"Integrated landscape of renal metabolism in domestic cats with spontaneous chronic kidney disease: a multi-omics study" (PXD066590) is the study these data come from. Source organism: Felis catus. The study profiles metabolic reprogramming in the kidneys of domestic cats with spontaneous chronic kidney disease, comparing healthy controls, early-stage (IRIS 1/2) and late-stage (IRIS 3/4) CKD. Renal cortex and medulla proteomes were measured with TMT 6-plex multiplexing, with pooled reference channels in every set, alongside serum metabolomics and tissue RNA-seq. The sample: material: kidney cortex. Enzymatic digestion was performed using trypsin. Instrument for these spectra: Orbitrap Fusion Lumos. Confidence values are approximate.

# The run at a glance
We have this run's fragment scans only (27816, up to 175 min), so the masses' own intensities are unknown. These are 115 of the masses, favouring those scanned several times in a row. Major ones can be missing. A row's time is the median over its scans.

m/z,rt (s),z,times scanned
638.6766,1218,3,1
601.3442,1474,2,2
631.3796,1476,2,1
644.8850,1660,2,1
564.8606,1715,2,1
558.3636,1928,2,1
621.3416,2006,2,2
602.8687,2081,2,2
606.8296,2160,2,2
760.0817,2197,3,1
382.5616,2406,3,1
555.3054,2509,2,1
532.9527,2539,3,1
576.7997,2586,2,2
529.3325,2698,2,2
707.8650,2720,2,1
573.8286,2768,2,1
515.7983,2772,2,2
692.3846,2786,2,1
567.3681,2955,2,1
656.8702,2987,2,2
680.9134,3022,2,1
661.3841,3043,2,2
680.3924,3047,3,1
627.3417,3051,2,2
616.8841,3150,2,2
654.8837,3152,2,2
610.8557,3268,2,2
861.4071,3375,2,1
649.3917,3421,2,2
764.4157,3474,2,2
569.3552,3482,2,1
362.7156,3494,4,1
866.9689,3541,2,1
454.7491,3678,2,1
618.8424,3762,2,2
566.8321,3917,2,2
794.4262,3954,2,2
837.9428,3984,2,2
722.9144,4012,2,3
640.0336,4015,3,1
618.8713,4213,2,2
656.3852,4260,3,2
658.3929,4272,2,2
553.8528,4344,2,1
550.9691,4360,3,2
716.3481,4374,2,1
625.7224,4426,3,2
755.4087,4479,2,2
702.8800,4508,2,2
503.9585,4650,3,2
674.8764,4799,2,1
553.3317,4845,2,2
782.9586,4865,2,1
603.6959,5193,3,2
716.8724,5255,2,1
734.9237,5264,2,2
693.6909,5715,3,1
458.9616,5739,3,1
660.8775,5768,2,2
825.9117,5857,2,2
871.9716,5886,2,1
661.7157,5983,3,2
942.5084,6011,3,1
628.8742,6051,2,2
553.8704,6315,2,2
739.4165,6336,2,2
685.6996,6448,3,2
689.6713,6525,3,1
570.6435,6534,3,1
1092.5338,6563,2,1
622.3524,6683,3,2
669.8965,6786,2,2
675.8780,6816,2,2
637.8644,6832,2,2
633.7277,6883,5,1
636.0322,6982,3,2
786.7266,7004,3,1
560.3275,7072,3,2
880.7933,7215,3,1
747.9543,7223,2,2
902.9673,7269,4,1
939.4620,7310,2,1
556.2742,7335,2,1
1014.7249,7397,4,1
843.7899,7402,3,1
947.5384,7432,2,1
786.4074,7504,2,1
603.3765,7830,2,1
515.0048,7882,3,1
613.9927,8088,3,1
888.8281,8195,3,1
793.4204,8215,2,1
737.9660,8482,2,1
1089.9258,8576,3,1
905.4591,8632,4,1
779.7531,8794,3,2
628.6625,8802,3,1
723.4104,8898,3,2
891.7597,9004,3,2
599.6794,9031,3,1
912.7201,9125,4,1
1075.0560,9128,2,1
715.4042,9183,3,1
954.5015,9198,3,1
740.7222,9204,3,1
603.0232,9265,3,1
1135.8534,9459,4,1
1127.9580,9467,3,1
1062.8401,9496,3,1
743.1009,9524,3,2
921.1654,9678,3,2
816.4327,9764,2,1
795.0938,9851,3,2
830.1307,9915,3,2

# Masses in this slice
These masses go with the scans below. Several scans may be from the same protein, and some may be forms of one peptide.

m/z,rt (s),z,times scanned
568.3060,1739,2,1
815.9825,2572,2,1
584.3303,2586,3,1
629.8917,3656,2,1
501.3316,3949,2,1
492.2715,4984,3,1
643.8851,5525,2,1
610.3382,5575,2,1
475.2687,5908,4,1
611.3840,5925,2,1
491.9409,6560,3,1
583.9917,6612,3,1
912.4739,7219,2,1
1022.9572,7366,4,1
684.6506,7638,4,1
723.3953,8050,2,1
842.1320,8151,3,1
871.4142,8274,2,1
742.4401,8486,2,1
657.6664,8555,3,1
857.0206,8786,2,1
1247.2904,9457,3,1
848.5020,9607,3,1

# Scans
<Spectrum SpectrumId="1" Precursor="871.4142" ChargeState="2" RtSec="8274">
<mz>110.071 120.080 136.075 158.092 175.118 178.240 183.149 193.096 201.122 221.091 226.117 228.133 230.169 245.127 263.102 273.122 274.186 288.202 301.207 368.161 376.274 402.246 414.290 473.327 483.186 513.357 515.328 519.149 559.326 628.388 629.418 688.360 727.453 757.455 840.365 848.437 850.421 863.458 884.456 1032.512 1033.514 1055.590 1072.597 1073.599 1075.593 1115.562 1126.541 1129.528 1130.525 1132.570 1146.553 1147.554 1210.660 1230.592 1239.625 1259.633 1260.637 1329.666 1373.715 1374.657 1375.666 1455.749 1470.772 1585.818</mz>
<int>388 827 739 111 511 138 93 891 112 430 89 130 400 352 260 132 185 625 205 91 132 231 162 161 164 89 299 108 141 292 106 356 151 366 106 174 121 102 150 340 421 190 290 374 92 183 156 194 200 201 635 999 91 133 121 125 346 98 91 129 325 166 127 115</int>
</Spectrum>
Fragment ions: {"175.118": "y1", "274.186": "y2", "402.246": "y3", "515.328": "y4", "757.455": "y6", "1032.512": "y8", "1146.553": "y9", "1259.633": "y10", "1374.657": "y11", "221.091": "b2", "368.161": "b3", "483.186": "b4", "158.092": "y1-NH3", "1129.528": "y9-NH3", "193.096": "a2", "519.149": "int. NC[Carbamidomethyl]DE", "120.080": "F immonium", "136.075": "Y immonium", "1033.514": "y8 isotope", "1130.525": "y9-NH3 isotope"}
Putative peptide: GYFDINC[Carbamidomethyl]DEILQVR
ID confidence: 0.99
Source protein: Cathelicidin antimicrobial peptide C-terminal domain-containing protein (CAMP, A0ABI8AQL2)

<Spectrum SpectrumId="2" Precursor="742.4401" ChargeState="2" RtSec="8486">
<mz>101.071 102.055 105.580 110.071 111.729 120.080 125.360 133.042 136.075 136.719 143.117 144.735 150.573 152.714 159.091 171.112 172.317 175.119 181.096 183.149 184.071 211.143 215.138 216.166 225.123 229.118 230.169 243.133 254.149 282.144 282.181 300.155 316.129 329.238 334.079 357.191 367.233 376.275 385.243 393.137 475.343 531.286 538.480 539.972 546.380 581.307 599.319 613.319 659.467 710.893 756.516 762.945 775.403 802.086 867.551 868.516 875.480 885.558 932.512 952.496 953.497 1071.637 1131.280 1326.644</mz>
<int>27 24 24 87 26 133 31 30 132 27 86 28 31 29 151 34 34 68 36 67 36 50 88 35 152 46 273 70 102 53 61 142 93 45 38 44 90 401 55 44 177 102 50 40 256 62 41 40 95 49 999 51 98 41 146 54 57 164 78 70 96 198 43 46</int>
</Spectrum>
Fragment ions: {"376.275": "y1", "475.343": "y2", "546.380": "y3", "659.467": "y4", "756.516": "y5", "885.558": "y6", "1071.637": "y7", "243.133": "b2", "300.155": "b3", "599.319": "b5", "867.551": "y6-H2O", "225.123": "b2-H2O", "282.144": "b3-H2O", "581.307": "b5-H2O", "102.055": "a1", "215.138": "a2", "143.117": "int. LG-CO", "171.112": "int. LG", "183.149": "int. PL-CO", "211.143": "int. PL", "282.181": "int. PLA", "316.129": "int. WE", "357.191": "int. GIW", "159.091": "W immonium", "230.169": "cleaved tag"}
Putative peptide: ELGIWEPLAVK[TMT6plex]
ID confidence: 0.99
Source protein: T-complex protein 1 subunit gamma (CCT3, A0ABI7XF76)

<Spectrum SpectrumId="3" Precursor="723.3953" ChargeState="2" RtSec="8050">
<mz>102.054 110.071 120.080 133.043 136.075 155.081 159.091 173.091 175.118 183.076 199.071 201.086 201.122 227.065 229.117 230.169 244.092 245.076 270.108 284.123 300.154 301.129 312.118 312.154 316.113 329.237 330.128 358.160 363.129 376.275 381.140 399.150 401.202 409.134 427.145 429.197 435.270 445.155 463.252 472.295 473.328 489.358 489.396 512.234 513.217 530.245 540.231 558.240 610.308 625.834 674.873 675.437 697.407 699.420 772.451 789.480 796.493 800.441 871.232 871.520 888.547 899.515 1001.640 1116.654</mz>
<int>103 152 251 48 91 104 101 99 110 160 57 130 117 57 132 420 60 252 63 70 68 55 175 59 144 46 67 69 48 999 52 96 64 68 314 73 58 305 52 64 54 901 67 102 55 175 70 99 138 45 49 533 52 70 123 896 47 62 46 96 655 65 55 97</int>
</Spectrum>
Fragment ions: {"376.275": "y1", "489.358": "y2", "675.437": "y3", "789.480": "y4", "888.547": "y5", "1001.640": "y6", "1116.654": "y7", "201.086": "b2", "330.128": "b3", "445.155": "b4", "558.240": "b5", "772.451": "y4-NH3", "871.520": "y5-NH3", "183.076": "b2-H2O", "312.118": "b3-H2O", "427.145": "b4-H2O", "540.231": "b5-H2O", "102.054": "a1", "173.091": "a2", "530.245": "a5", "201.122": "int. DI-CO", "227.065": "int. ED-H2O", "229.117": "int. DI", "245.076": "int. ED", "301.129": "int. NW", "316.113": "int. AED", "358.160": "int. EDI", "429.197": "int. AEDI", "159.091": "W immonium", "230.169": "cleaved tag"}
Putative peptide: EAEDIVNWLK[TMT6plex]
ID confidence: 0.99
Source protein: Protein disulfide-isomerase (P4HB, A0ABI7YP54)

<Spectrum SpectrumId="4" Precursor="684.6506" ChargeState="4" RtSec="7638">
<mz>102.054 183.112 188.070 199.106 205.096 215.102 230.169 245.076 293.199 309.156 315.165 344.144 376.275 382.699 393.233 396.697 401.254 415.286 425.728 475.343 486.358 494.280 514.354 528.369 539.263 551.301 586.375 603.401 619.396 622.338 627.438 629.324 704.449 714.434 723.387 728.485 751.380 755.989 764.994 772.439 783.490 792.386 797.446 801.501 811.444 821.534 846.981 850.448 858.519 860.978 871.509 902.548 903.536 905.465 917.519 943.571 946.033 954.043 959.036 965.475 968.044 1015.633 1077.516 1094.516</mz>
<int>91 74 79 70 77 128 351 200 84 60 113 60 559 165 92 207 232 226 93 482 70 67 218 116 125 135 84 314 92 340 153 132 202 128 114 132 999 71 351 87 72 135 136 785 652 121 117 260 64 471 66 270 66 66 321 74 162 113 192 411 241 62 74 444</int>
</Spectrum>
Fragment ions: {"376.275": "y1", "475.343": "y2", "603.401": "y3", "704.449": "y4", "801.501": "y5", "401.254": "y5++", "902.548": "y6", "1015.633": "y7", "764.994": "y10++", "821.534": "y11++", "943.571": "y13++", "393.233": "b1", "494.280": "b2", "551.301": "b3", "622.338": "b4", "751.380": "b5", "850.448": "b6", "965.475": "b7", "1094.516": "b8", "811.444": "b11++", "860.978": "b12++", "917.519": "b13++", "968.044": "b14++", "586.375": "y3-NH3", "783.490": "y5-H2O", "755.989": "y10-H2O++", "959.036": "b14-H2O++", "723.387": "a5", "199.106": "int. TP", "215.102": "int. VD", "245.076": "int. DE", "344.144": "int. EVD", "415.286": "int. GK[TMT6plex]", "514.354": "int. GK[TMT6plex]V", "528.369": "int. LGK[TMT6plex]", "627.438": "int. LGK[TMT6plex]V", "102.054": "E immonium", "230.169": "cleaved tag"}
Putative peptide: [TMT6plex]-YTGAEVDELGK[TMT6plex]VLTPTQVK[TMT6plex]
ID confidence: 0.99
Source protein: Phosphatidylethanolamine-binding protein 1 (PEBP1, A0ABI7Z938)

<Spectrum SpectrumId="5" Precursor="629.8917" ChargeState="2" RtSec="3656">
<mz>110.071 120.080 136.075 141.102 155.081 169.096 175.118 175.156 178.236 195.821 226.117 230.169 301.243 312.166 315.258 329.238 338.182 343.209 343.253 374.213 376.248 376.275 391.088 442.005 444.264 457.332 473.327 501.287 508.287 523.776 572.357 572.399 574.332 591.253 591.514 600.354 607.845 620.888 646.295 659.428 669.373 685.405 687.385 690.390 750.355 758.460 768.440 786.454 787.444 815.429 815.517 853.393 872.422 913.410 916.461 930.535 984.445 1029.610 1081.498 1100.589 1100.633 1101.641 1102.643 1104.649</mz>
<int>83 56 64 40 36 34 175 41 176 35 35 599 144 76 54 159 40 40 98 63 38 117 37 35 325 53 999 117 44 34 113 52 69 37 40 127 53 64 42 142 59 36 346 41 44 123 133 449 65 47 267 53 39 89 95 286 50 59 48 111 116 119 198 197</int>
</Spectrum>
Fragment ions: {"376.275": "y1", "473.327": "y2", "572.399": "y3", "659.428": "y4", "815.517": "y6", "930.535": "y7", "329.238": "b1", "444.264": "b2", "501.287": "b3", "600.354": "b4", "687.385": "b5", "786.454": "b6", "669.373": "b5-H2O", "768.440": "b6-H2O", "301.243": "a1", "572.357": "a4", "758.460": "a6", "620.888": "p-H2O++", "230.169": "cleaved tag"}
Putative peptide: [TMT6plex]-VDGVSVPK[TMT6plex]
ID confidence: 0.99
Source protein: RRM domain-containing protein (EIF4B, A0ABI8AMC7)

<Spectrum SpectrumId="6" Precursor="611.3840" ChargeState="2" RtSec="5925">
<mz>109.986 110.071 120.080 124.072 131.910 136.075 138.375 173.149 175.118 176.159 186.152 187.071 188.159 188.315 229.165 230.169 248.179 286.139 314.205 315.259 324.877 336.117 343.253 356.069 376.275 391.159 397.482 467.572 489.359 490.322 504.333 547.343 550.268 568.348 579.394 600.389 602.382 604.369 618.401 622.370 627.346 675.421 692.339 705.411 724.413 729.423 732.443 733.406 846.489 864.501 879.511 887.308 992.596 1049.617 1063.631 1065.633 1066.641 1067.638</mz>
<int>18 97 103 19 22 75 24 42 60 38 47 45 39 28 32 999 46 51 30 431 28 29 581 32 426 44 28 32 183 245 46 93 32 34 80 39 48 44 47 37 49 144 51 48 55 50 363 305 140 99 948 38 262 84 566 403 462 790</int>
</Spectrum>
Fragment ions: {"376.275": "y1", "489.359": "y2", "618.401": "y3", "675.421": "y4", "732.443": "y5", "879.511": "y6", "343.253": "b1", "490.322": "b2", "547.343": "b3", "604.369": "b4", "733.406": "b5", "846.489": "b6", "600.389": "y3-H2O", "315.259": "a1", "705.411": "a5", "602.382": "p-H2O++", "187.071": "int. GE", "391.159": "int. FGGE", "120.080": "F immonium", "230.169": "cleaved tag"}
Putative peptide: [TMT6plex]-IFGGEIK[TMT6plex]
ID confidence: 0.99
Source protein: Protein disulfide-isomerase (P4HB, A0ABI7YP54)

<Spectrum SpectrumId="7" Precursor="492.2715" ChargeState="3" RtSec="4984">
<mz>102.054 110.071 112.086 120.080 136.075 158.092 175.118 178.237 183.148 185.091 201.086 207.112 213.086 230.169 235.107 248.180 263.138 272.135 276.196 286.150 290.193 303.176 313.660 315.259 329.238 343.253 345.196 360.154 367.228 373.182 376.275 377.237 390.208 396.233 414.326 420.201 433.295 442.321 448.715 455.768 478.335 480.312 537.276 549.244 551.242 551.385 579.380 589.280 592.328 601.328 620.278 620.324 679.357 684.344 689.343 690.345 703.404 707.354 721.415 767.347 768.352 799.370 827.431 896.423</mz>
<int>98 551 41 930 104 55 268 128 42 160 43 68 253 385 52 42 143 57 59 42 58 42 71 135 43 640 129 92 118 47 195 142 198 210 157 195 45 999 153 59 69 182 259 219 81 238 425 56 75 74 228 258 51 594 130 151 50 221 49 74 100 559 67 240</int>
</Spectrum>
Fragment ions: {"175.118": "y1", "303.176": "y2", "390.208": "y3", "537.276": "y4", "684.344": "y5", "799.370": "y6", "896.423": "y7", "448.715": "y7++", "343.253": "b1", "442.321": "b2", "579.380": "b3", "290.193": "b3++", "396.233": "b5++", "158.092": "y1-NH3", "286.150": "y2-NH3", "373.182": "y3-NH3", "315.259": "a1", "414.326": "a2", "551.385": "a3", "185.091": "int. PD-CO", "207.112": "int. FS-CO", "213.086": "int. PD", "235.107": "int. FS", "360.154": "int. PDF", "110.071": "H immonium", "112.086": "R-NH3 immonium", "120.080": "F immonium", "230.169": "cleaved tag"}
Putative peptide: [TMT6plex]-LVHPDFFSQR
ID confidence: 0.99
Source protein: HscB mitochondrial iron-sulfur cluster cochaperone (HSCB, A0ABI8AIE6)

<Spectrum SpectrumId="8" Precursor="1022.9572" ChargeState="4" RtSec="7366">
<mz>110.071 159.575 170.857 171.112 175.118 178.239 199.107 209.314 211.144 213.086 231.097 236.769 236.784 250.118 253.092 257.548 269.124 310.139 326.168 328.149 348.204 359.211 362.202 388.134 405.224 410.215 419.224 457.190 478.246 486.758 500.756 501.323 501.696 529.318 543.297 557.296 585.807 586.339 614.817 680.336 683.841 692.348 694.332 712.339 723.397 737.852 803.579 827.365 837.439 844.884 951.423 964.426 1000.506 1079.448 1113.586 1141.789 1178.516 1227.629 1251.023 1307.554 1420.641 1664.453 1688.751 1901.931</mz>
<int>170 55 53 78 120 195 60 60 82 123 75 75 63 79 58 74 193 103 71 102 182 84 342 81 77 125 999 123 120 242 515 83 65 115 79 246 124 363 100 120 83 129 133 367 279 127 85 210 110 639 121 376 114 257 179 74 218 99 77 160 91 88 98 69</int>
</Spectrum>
Fragment ions: {"175.118": "y1", "712.339": "y5", "827.365": "y6", "964.426": "y7", "1079.448": "y8", "1178.516": "y9", "1307.554": "y10", "1420.641": "y11", "1688.751": "y14", "844.884": "y14++", "359.211": "b1", "529.318": "b3", "586.339": "b4", "723.397": "b5", "362.202": "b5++", "837.439": "b6", "419.224": "b6++", "1000.506": "b7", "500.756": "b7++", "1113.586": "b8", "557.296": "b8++", "585.807": "b9++", "1227.629": "b10", "694.332": "b11++", "737.852": "b12++", "1251.023": "y21-NH3++", "410.215": "b6-H2O++", "501.323": "a3", "171.112": "int. GL", "199.107": "int. PT", "213.086": "int. PD", "231.097": "int. TE", "253.092": "int. DH", "269.124": "int. PGN", "310.139": "int. PDP", "328.149": "int. PTE", "388.134": "int. EEE", "457.190": "int. PTEE", "110.071": "H immonium"}
Putative peptide: [TMT6plex]-EGLGHNYLGGC[Carbamidomethyl]SPTEEEEPDPGNLEVDHDFFQDR
ID confidence: 0.99
Source protein: FAD-dependent oxidoreductase domain-containing protein 1 (FOXRED1, A0ABI7YWZ9)

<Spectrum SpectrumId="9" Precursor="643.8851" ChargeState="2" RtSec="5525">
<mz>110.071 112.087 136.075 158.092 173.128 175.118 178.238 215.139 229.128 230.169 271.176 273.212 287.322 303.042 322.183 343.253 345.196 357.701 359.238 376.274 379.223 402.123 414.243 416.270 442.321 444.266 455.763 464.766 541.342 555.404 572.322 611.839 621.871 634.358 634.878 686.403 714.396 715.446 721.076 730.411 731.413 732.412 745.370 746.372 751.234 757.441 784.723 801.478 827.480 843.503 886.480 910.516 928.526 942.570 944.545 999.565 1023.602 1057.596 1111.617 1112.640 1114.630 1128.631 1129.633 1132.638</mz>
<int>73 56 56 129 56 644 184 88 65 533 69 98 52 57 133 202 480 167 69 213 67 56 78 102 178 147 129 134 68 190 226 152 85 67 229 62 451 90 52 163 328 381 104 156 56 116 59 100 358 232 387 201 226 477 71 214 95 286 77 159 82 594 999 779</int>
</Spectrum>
Fragment ions: {"175.118": "y1", "359.238": "y3", "715.446": "y7", "843.503": "y8", "942.570": "y9", "345.196": "b1", "444.266": "b2", "572.322": "b3", "714.396": "b5", "827.480": "b6", "928.526": "b7", "1112.640": "b9", "158.092": "y1-NH3", "229.128": "y2-NH3", "910.516": "b7-H2O", "1023.602": "b8-H2O", "416.270": "a2", "686.403": "a5", "634.878": "p-H2O++", "112.087": "R-NH3 immonium", "230.169": "cleaved tag"}
Putative peptide: [TMT6plex]-DVQAALTLAR
ID confidence: 0.99
Source protein: Ketoreductase domain-containing protein (HSD17B10, A0ABI7W894)

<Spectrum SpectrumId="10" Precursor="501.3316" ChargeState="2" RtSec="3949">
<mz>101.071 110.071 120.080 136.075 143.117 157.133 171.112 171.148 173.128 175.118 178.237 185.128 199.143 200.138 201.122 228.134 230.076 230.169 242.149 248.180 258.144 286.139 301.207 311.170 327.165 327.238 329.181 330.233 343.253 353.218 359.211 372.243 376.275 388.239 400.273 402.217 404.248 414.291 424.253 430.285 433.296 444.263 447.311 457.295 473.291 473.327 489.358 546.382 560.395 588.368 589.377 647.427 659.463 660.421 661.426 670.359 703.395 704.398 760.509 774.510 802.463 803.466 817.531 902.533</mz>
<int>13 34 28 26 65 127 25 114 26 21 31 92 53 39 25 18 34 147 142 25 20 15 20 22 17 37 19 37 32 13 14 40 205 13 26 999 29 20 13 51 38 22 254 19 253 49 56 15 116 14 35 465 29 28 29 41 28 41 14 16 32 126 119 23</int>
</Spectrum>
Fragment ions: {"376.275": "y1", "447.311": "y2", "560.395": "y3", "647.427": "y4", "760.509": "y5", "817.531": "y6", "185.128": "b2", "242.149": "b3", "430.285": "y2-NH3", "372.243": "y5-NH3++", "457.295": "y7-NH3++", "424.253": "b5-H2O", "157.133": "a2", "258.144": "int. GIS", "230.169": "cleaved tag"}
Putative peptide: AIGISLAK[TMT6plex]
ID confidence: 0.95
Source protein: AU RNA binding methylglutaconyl-CoA hydratase (AUH, A0ABI7WX74)

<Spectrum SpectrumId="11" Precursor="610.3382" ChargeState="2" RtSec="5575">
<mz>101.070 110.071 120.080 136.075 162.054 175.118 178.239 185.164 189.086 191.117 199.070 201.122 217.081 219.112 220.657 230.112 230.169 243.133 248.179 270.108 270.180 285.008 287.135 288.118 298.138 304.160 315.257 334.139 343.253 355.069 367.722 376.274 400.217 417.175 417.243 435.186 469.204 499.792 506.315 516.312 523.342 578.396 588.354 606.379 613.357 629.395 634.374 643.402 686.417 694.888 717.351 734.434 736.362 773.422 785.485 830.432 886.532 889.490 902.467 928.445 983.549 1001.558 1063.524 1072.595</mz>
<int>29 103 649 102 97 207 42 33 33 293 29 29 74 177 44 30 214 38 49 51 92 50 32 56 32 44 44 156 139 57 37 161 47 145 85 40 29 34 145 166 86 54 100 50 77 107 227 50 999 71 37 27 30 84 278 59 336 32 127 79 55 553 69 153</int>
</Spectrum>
Fragment ions: no assignments
Putative peptide: unassigned

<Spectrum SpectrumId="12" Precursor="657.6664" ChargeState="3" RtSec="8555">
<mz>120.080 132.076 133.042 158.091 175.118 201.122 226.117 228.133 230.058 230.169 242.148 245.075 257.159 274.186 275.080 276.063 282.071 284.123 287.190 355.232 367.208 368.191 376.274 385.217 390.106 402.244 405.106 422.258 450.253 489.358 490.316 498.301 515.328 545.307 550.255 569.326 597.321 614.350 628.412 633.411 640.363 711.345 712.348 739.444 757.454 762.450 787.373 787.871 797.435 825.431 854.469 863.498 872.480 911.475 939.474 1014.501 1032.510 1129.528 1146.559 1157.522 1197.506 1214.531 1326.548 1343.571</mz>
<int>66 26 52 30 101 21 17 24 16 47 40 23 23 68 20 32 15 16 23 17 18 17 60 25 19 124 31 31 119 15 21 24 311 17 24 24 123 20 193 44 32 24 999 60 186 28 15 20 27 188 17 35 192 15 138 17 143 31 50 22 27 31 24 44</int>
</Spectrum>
Against scan 1, this peptide measures about 229.16 Da heavier. Recurring here: scan 1's y1, y2, y3, y4, y6, y8 and y9. Moved by the same mass: scan 1's b2 to 450.253, b3 to 597.321, b4 to 712.348.
Fragment ions: {"175.118": "y1", "274.186": "y2", "402.244": "y3", "515.328": "y4", "628.412": "y5", "757.454": "y6", "872.480": "y7", "1032.510": "y8", "1146.559": "y9", "287.190": "b1", "450.253": "b2", "597.321": "b3", "712.348": "b4", "825.431": "b5", "939.474": "b6", "1214.531": "b8", "1343.571": "b9", "158.091": "y1-NH3", "257.159": "y2-NH3", "385.217": "y3-NH3", "498.301": "y4-NH3", "739.444": "y6-H2O", "854.469": "y7-H2O", "1014.501": "y8-H2O", "1129.528": "y9-NH3", "1197.506": "b8-NH3", "1326.548": "b9-NH3", "422.258": "a2", "569.326": "a3", "797.435": "a5", "911.475": "a6", "228.133": "int. IN", "242.148": "int. LQ", "245.075": "int. DE", "275.080": "int. NC[Carbamidomethyl]", "276.063": "int. C[Carbamidomethyl]D", "355.232": "int. ILQ", "390.106": "int. NC[Carbamidomethyl]D", "405.106": "int. C[Carbamidomethyl]DE", "120.080": "F immonium", "133.042": "C(cam) immonium", "230.169": "cleaved tag"}
Putative peptide: [TMT6plex]-GYFDINC[Carbamidomethyl]DEILQVR
ID confidence: 0.99
Source protein: Cathelicidin antimicrobial peptide C-terminal domain-containing protein (CAMP, A0ABI8AQL2)

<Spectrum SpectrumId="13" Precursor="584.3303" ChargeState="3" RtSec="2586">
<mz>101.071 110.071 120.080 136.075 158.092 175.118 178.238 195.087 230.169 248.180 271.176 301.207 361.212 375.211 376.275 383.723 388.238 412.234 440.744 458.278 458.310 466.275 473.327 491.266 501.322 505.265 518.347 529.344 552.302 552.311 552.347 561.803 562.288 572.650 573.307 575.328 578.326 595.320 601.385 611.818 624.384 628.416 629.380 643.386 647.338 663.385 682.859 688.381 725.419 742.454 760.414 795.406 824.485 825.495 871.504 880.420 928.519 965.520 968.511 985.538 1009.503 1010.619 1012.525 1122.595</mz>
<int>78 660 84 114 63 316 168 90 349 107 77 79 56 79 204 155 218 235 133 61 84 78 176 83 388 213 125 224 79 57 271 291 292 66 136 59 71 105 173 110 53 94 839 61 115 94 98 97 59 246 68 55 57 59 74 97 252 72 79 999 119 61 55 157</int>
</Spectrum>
Fragment ions: {"175.118": "y1", "458.310": "y4", "529.344": "y5", "628.416": "y6", "742.454": "y7", "871.504": "y8", "928.519": "y9", "985.538": "y10", "1122.595": "y11", "561.803": "y11++", "301.207": "b1", "388.238": "b2", "501.322": "b3", "629.380": "b4", "383.723": "b5++", "412.234": "b6++", "440.744": "b7++", "505.265": "b8++", "562.288": "b9++", "611.818": "b10++", "647.338": "b11++", "682.859": "b12++", "158.092": "y1-NH3", "271.176": "y2-NH3", "968.511": "y10-NH3", "375.211": "b5-NH3++", "473.327": "a3", "601.385": "a4", "578.326": "p-H2O+++", "195.087": "int. HG", "101.071": "Q immonium", "110.071": "H immonium", "230.169": "cleaved tag"}
Putative peptide: [TMT6plex]-ASIQHGGENVAAVLR
ID confidence: 0.99
Source protein: 2-hydroxyacyl-CoA lyase 2 (ILVBL, A0ABI7ZVR3)

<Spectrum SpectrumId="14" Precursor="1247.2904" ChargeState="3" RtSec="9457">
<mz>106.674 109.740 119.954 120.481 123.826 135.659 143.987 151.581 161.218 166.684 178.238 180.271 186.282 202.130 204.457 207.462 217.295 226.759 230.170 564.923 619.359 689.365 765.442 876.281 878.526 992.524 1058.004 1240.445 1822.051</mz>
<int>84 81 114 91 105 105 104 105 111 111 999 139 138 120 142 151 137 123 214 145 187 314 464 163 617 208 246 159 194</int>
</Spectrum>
Fragment ions: {"619.359": "y3", "992.524": "y6", "765.442": "b5", "878.526": "b6", "689.365": "b11++", "230.170": "cleaved tag"}
Putative peptide: [TMT6plex]-LHGVEIPEGTDYAMDQQFLMEIMEINEK[TMT6plex] with an M+1 precursor
ID confidence: 0.60
Close rivals: something else 0.40
Source protein: HscB mitochondrial iron-sulfur cluster cochaperone (HSCB, A0ABI8AIE6), if the peptide is right

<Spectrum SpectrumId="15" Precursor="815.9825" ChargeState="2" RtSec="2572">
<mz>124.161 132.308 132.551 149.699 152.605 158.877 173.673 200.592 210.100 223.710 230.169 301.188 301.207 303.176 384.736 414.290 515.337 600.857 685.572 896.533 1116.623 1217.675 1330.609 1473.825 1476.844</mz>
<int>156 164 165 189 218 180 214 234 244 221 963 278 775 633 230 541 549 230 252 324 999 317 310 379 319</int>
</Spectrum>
Fragment ions: {"1116.623": "y10", "1217.675": "y11", "301.207": "b1", "414.290": "b2", "515.337": "b3", "896.533": "b7", "230.169": "cleaved tag"}
Putative peptide: [TMT6plex]-ALTPVGQHLNPVR
ID confidence: 0.90
Source protein: 2-hydroxyacyl-CoA lyase 2 (ILVBL, A0ABI7ZVR3)

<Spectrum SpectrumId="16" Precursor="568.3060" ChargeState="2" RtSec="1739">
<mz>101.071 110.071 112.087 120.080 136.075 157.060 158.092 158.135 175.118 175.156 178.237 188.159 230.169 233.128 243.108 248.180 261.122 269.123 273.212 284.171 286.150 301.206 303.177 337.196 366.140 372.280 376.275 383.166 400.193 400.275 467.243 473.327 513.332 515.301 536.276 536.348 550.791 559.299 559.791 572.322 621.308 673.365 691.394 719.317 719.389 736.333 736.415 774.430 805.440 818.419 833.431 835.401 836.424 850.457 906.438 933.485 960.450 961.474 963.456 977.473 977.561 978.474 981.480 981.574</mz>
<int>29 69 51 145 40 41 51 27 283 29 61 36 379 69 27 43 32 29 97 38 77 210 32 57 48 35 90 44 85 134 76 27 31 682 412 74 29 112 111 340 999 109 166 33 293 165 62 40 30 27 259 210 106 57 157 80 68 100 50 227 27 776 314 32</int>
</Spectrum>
Fragment ions: {"175.118": "y1", "303.177": "y2", "621.308": "y5", "736.333": "y6", "835.401": "y7", "301.206": "b1", "400.275": "b2", "515.301": "b3", "572.322": "b4", "719.389": "b5", "833.431": "b6", "158.092": "y1-NH3", "286.150": "y2-NH3", "400.193": "y3-NH3", "273.212": "a1", "372.280": "a2", "691.394": "a5", "805.440": "a6", "559.299": "p-H2O++", "559.791": "p-NH3++", "243.108": "int. NQ", "101.071": "Q immonium", "112.087": "R-NH3 immonium", "120.080": "F immonium", "230.169": "cleaved tag"}
Putative peptide: [TMT6plex]-AVDGFNQR
ID confidence: 0.99
Source protein: Cathelicidin antimicrobial peptide C-terminal domain-containing protein (CAMP, A0ABI8AQL2)

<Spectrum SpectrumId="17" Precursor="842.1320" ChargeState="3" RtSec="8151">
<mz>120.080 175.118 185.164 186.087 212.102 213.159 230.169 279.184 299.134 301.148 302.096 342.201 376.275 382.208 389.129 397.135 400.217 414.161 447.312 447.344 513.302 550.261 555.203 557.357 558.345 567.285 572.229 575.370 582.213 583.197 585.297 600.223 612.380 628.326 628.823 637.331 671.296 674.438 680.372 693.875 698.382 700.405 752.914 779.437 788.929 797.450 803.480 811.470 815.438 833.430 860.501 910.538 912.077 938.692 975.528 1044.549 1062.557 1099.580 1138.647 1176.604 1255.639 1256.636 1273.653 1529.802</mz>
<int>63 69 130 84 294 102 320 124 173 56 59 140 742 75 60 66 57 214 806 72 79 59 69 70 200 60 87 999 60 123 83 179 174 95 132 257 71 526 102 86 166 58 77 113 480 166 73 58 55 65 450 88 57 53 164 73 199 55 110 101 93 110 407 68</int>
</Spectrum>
Fragment ions: {"376.275": "y1", "447.312": "y2", "575.370": "y3", "674.438": "y4", "803.480": "y5", "860.501": "y6", "975.528": "y7", "1062.557": "y8", "1176.604": "y9", "1273.653": "y10", "637.331": "y10++", "693.875": "y11++", "213.159": "b2", "698.382": "b8", "797.450": "b9", "910.538": "b10", "1138.647": "b12", "557.357": "y3-H2O", "558.345": "y3-NH3", "1044.549": "y8-H2O", "1255.639": "y10-H2O", "1256.636": "y10-NH3", "628.326": "y10-H2O++", "628.823": "y10-NH3++", "680.372": "b8-H2O", "779.437": "b9-H2O", "185.164": "a2", "186.087": "int. GQ", "212.102": "int. PN", "299.134": "int. PNS", "301.148": "int. GATA", "302.096": "int. DGE", "342.201": "int. LLD", "389.129": "int. SDGE", "414.161": "int. PNSD", "600.223": "int. PNSDGE", "230.169": "cleaved tag"}
Putative peptide: LVGQGATAVLLDLPNSDGEVQAK[TMT6plex]
ID confidence: 0.99
Source protein: Ketoreductase domain-containing protein (HSD17B10, A0ABI7W894)

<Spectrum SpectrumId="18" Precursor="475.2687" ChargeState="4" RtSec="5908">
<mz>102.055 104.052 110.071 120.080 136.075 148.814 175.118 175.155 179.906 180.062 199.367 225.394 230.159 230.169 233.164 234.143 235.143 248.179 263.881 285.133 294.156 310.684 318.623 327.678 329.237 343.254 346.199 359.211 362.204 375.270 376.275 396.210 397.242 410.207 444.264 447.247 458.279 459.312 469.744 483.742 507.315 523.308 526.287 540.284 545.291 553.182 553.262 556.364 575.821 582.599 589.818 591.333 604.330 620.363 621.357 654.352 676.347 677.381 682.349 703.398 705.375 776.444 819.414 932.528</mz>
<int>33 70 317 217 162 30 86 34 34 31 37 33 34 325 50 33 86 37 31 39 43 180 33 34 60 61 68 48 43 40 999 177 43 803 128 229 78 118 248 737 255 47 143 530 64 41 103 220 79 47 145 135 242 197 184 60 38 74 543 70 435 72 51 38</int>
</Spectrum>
Fragment ions: {"376.275": "y1", "507.315": "y2", "621.357": "y3", "677.381": "y9++", "359.211": "b1", "545.291": "b2", "682.349": "b3", "819.414": "b4", "410.207": "b4++", "483.742": "b5++", "540.284": "b6++", "589.818": "b7++", "604.330": "y3-NH3", "703.398": "y4-NH3", "458.279": "y6-NH3++", "654.352": "a3", "285.133": "int. HF", "102.055": "E immonium", "104.052": "M immonium", "110.071": "H immonium", "120.080": "F immonium", "230.169": "cleaved tag"}
Putative peptide: [TMT6plex]-EWHHFLVVNMK[TMT6plex]
ID confidence: 0.99
Source protein: Phosphatidylethanolamine-binding protein 1 (PEBP1, A0ABI7Z938)

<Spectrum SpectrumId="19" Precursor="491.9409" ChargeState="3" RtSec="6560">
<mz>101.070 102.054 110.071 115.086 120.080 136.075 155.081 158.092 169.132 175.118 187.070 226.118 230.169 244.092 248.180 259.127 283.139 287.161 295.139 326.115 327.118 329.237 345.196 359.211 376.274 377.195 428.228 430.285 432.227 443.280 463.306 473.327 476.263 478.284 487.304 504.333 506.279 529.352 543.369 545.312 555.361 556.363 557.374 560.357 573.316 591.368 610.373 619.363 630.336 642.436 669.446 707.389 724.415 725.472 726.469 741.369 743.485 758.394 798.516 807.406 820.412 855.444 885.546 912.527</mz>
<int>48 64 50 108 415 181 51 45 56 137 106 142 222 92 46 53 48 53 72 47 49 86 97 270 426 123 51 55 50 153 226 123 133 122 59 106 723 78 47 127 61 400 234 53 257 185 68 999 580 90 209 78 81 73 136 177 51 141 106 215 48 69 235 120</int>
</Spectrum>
Fragment ions: {"175.118": "y1", "377.195": "y3", "476.263": "y4", "573.316": "y5", "287.161": "y5++", "630.336": "y6", "758.394": "y7", "855.444": "y8", "428.228": "y8++", "359.211": "b1", "506.279": "b2", "619.363": "b3", "158.092": "y1-NH3", "741.369": "y7-NH3", "478.284": "a2", "591.368": "a3", "155.081": "int. GP", "226.118": "int. PQ", "283.139": "int. PQG", "101.070": "Q immonium", "102.054": "E immonium", "120.080": "F immonium", "230.169": "cleaved tag"}
Putative peptide: [TMT6plex]-EFLPQGPVAMR
ID confidence: 0.99
Source protein: AU RNA binding methylglutaconyl-CoA hydratase (AUH, A0ABI7WX74)

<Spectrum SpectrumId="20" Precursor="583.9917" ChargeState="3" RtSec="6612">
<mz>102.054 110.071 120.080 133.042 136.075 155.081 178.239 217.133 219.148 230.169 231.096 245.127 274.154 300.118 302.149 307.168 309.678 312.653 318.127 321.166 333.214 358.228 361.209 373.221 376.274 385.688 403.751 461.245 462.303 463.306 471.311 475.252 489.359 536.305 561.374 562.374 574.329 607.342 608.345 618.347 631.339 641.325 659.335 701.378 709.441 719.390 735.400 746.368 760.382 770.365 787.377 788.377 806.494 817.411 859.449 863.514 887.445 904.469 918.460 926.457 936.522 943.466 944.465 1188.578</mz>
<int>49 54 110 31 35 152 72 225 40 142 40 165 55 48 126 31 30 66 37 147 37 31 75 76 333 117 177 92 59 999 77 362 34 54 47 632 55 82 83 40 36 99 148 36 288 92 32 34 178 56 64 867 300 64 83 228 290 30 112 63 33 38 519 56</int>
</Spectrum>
Fragment ions: {"376.274": "y1", "463.306": "y2", "562.374": "y3", "709.441": "y4", "806.494": "y5", "403.751": "y5++", "863.514": "y6", "361.209": "b1", "475.252": "b2", "659.335": "b4", "788.377": "b5", "887.445": "b6", "944.465": "b7", "1188.578": "b9", "641.325": "b4-H2O", "770.365": "b5-H2O", "926.457": "b7-H2O", "333.214": "a1", "631.339": "a4", "760.382": "a5", "859.449": "a6", "155.081": "int. GP", "217.133": "int. PF-CO", "245.127": "int. PF", "302.149": "int. GPF", "102.054": "E immonium", "120.080": "F immonium", "230.169": "cleaved tag"}
Putative peptide: [TMT6plex]-MNPSEVGPFVSK[TMT6plex]
ID confidence: 0.99
Source protein: AU RNA binding methylglutaconyl-CoA hydratase (AUH, A0ABI7WX74)

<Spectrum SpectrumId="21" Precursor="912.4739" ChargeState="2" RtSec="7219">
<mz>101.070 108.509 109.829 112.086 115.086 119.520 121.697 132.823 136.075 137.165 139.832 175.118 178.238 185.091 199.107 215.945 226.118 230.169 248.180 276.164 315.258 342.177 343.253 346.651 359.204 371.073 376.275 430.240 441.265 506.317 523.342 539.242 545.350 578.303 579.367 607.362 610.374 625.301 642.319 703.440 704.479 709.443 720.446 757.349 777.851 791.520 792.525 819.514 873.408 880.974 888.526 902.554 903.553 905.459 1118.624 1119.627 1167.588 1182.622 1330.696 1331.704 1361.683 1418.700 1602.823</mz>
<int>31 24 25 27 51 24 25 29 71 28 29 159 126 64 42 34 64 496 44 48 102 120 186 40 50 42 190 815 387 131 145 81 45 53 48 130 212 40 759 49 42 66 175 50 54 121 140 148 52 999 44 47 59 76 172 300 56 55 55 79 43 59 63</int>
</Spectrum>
Fragment ions: {"175.118": "y1", "359.204": "y3", "430.240": "y4", "642.319": "y6", "757.349": "y7", "343.253": "b1", "506.317": "b2", "607.362": "b3", "720.446": "b4", "819.514": "b5", "1182.622": "b8", "342.177": "y3-NH3", "902.554": "b6-CH4SO", "1118.624": "b8-CH4SO", "315.258": "a1", "579.367": "a3", "791.520": "a5", "112.086": "R-NH3 immonium", "136.075": "Y immonium", "230.169": "cleaved tag"}
Putative peptide: [TMT6plex]-LYTLVM[Oxidation]TDPDAPSR
ID confidence: 0.99
Source protein: Phosphatidylethanolamine-binding protein 1 (PEBP1, A0ABI7Z938)

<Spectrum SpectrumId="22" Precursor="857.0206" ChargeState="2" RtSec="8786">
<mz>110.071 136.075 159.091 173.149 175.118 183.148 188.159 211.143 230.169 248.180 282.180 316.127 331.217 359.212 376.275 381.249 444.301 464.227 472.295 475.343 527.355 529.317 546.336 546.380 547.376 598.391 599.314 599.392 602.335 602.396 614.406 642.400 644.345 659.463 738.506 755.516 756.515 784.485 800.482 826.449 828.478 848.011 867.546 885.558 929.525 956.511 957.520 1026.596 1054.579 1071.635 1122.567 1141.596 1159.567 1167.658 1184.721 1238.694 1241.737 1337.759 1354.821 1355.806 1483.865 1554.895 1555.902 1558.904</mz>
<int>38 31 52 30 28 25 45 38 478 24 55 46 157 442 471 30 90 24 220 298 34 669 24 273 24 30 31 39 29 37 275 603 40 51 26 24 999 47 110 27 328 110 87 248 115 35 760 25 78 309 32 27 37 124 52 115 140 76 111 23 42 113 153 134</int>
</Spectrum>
Compared with scan 2, the neutral mass is about 229.16 Da heavier. The peaks in common include scan 2's y1, y2, y3, y4, y5, y6 and y7. Moved by the same mass: that scan's b2 to 472.295, b3 to 529.317, b5 to 828.478.
Fragment ions: {"376.275": "y1", "475.343": "y2", "546.380": "y3", "659.463": "y4", "756.515": "y5", "885.558": "y6", "1071.635": "y7", "1184.721": "y8", "1241.737": "y9", "1354.821": "y10", "359.212": "b1", "472.295": "b2", "529.317": "b3", "642.400": "b4", "828.478": "b5", "957.520": "b6", "1054.579": "b7", "1167.658": "b8", "1238.694": "b9", "1337.759": "b10", "867.546": "y6-H2O", "331.217": "a1", "444.301": "a2", "614.406": "a4", "800.482": "a5", "929.525": "a6", "848.011": "p-H2O++", "183.148": "int. PL-CO", "211.143": "int. PL", "282.180": "int. PLA", "316.127": "int. WE", "381.249": "int. PLAV", "159.091": "W immonium", "230.169": "cleaved tag"}
Putative peptide: [TMT6plex]-ELGIWEPLAVK[TMT6plex]
ID confidence: 0.99
Source protein: T-complex protein 1 subunit gamma (CCT3, A0ABI7XF76)

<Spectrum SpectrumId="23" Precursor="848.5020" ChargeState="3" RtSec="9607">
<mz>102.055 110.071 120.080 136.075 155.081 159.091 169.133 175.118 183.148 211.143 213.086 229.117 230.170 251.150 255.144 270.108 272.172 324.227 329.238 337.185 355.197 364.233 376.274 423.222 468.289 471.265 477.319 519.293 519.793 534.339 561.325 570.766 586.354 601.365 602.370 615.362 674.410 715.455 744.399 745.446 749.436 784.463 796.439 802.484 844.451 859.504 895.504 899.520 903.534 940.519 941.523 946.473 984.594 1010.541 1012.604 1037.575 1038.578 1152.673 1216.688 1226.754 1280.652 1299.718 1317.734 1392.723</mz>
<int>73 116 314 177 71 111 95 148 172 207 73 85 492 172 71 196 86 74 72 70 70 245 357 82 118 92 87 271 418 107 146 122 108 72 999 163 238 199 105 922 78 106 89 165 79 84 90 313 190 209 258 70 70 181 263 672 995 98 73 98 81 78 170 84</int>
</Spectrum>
Fragment ions: {"376.274": "y1", "602.370": "y3", "715.455": "y4", "802.484": "y5", "903.534": "y6", "1226.754": "y9", "329.238": "b1", "561.325": "b3", "674.410": "b4", "745.446": "b5", "899.520": "b7", "1012.604": "b8", "1216.688": "b10", "1317.734": "b11", "1299.718": "b11-H2O", "324.227": "int. PLL", "102.055": "E immonium", "120.080": "F immonium", "230.170": "cleaved tag"}
Putative peptide: [TMT6plex]-VMTIAPGLFGTPLLTSLPEK[TMT6plex]
ID confidence: 0.99
Source protein: Ketoreductase domain-containing protein (HSD17B10, A0ABI7W894)

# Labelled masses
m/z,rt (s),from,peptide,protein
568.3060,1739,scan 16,[TMT6plex]-AVDGFNQR,CAMP
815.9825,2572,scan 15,[TMT6plex]-ALTPVGQHLNPVR,ILVBL
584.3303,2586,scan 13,[TMT6plex]-ASIQHGGENVAAVLR,ILVBL
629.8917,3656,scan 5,[TMT6plex]-VDGVSVPK[TMT6plex],EIF4B
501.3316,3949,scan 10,AIGISLAK[TMT6plex],AUH
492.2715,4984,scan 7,[TMT6plex]-LVHPDFFSQR,HSCB
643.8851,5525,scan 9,[TMT6plex]-DVQAALTLAR,HSD17B10
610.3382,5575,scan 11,unknown,-
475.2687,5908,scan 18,[TMT6plex]-EWHHFLVVNMK[TMT6plex],PEBP1
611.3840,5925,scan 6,[TMT6plex]-IFGGEIK[TMT6plex],P4HB
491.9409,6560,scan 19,[TMT6plex]-EFLPQGPVAMR,AUH
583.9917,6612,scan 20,[TMT6plex]-MNPSEVGPFVSK[TMT6plex],AUH
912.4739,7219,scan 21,[TMT6plex]-LYTLVM[Oxidation]TDPDAPSR,PEBP1
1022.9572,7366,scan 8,[TMT6plex]-EGLGHNYLGGC[Carbamidomethyl]SPTEEEEPDPGNLEVDHDFFQDR,FOXRED1
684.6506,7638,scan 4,[TMT6plex]-YTGAEVDELGK[TMT6plex]VLTPTQVK[TMT6plex],PEBP1
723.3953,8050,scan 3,EAEDIVNWLK[TMT6plex],P4HB
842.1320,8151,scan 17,LVGQGATAVLLDLPNSDGEVQAK[TMT6plex],HSD17B10
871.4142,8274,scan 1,GYFDINC[Carbamidomethyl]DEILQVR,CAMP
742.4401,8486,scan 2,ELGIWEPLAVK[TMT6plex],CCT3
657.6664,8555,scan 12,[TMT6plex]-GYFDINC[Carbamidomethyl]DEILQVR,CAMP
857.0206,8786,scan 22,[TMT6plex]-ELGIWEPLAVK[TMT6plex],CCT3
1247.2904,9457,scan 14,[TMT6plex]-LHGVEIPEGTDYAMDQQFLMEIMEINEK[TMT6plex] with an M+1 precursor (uncertain),"HSCB, if the peptide is right"
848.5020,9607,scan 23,[TMT6plex]-VMTIAPGLFGTPLLTSLPEK[TMT6plex],HSD17B10

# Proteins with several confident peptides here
- Scans 1, 12 and 16: 2 peptides of Cathelicidin antimicrobial peptide C-terminal domain-containing protein (CAMP, A0ABI8AQL2). These scans cover residues 74-81 and 151-164 of its 204 residues.
- Scans 3 and 6: 2 peptides of Protein disulfide-isomerase (P4HB, A0ABI7YP54). These scans cover residues 123-132 and 250-256 of its 510 residues.
- Scans 4, 18 and 21: 3 peptides of Phosphatidylethanolamine-binding protein 1 (PEBP1, A0ABI7Z938). These scans cover residues 72-90, 106-119 and 126-136 of its 230 residues.
- Scans 9, 17 and 23: 3 peptides of Ketoreductase domain-containing protein (HSD17B10, A0ABI7W894). These scans cover residues 30-52, 70-79 and 193-212 of its 261 residues.
- Scans 10, 19 and 20: 3 peptides of AU RNA binding methylglutaconyl-CoA hydratase (AUH, A0ABI7WX74). These scans cover residues 149-160, 227-234 and 277-287 of its 339 residues.
- Scans 13 and 15: 2 peptides of 2-hydroxyacyl-CoA lyase 2 (ILVBL, A0ABI7ZVR3). These scans cover residues 66-80 and 498-510 of its 692 residues.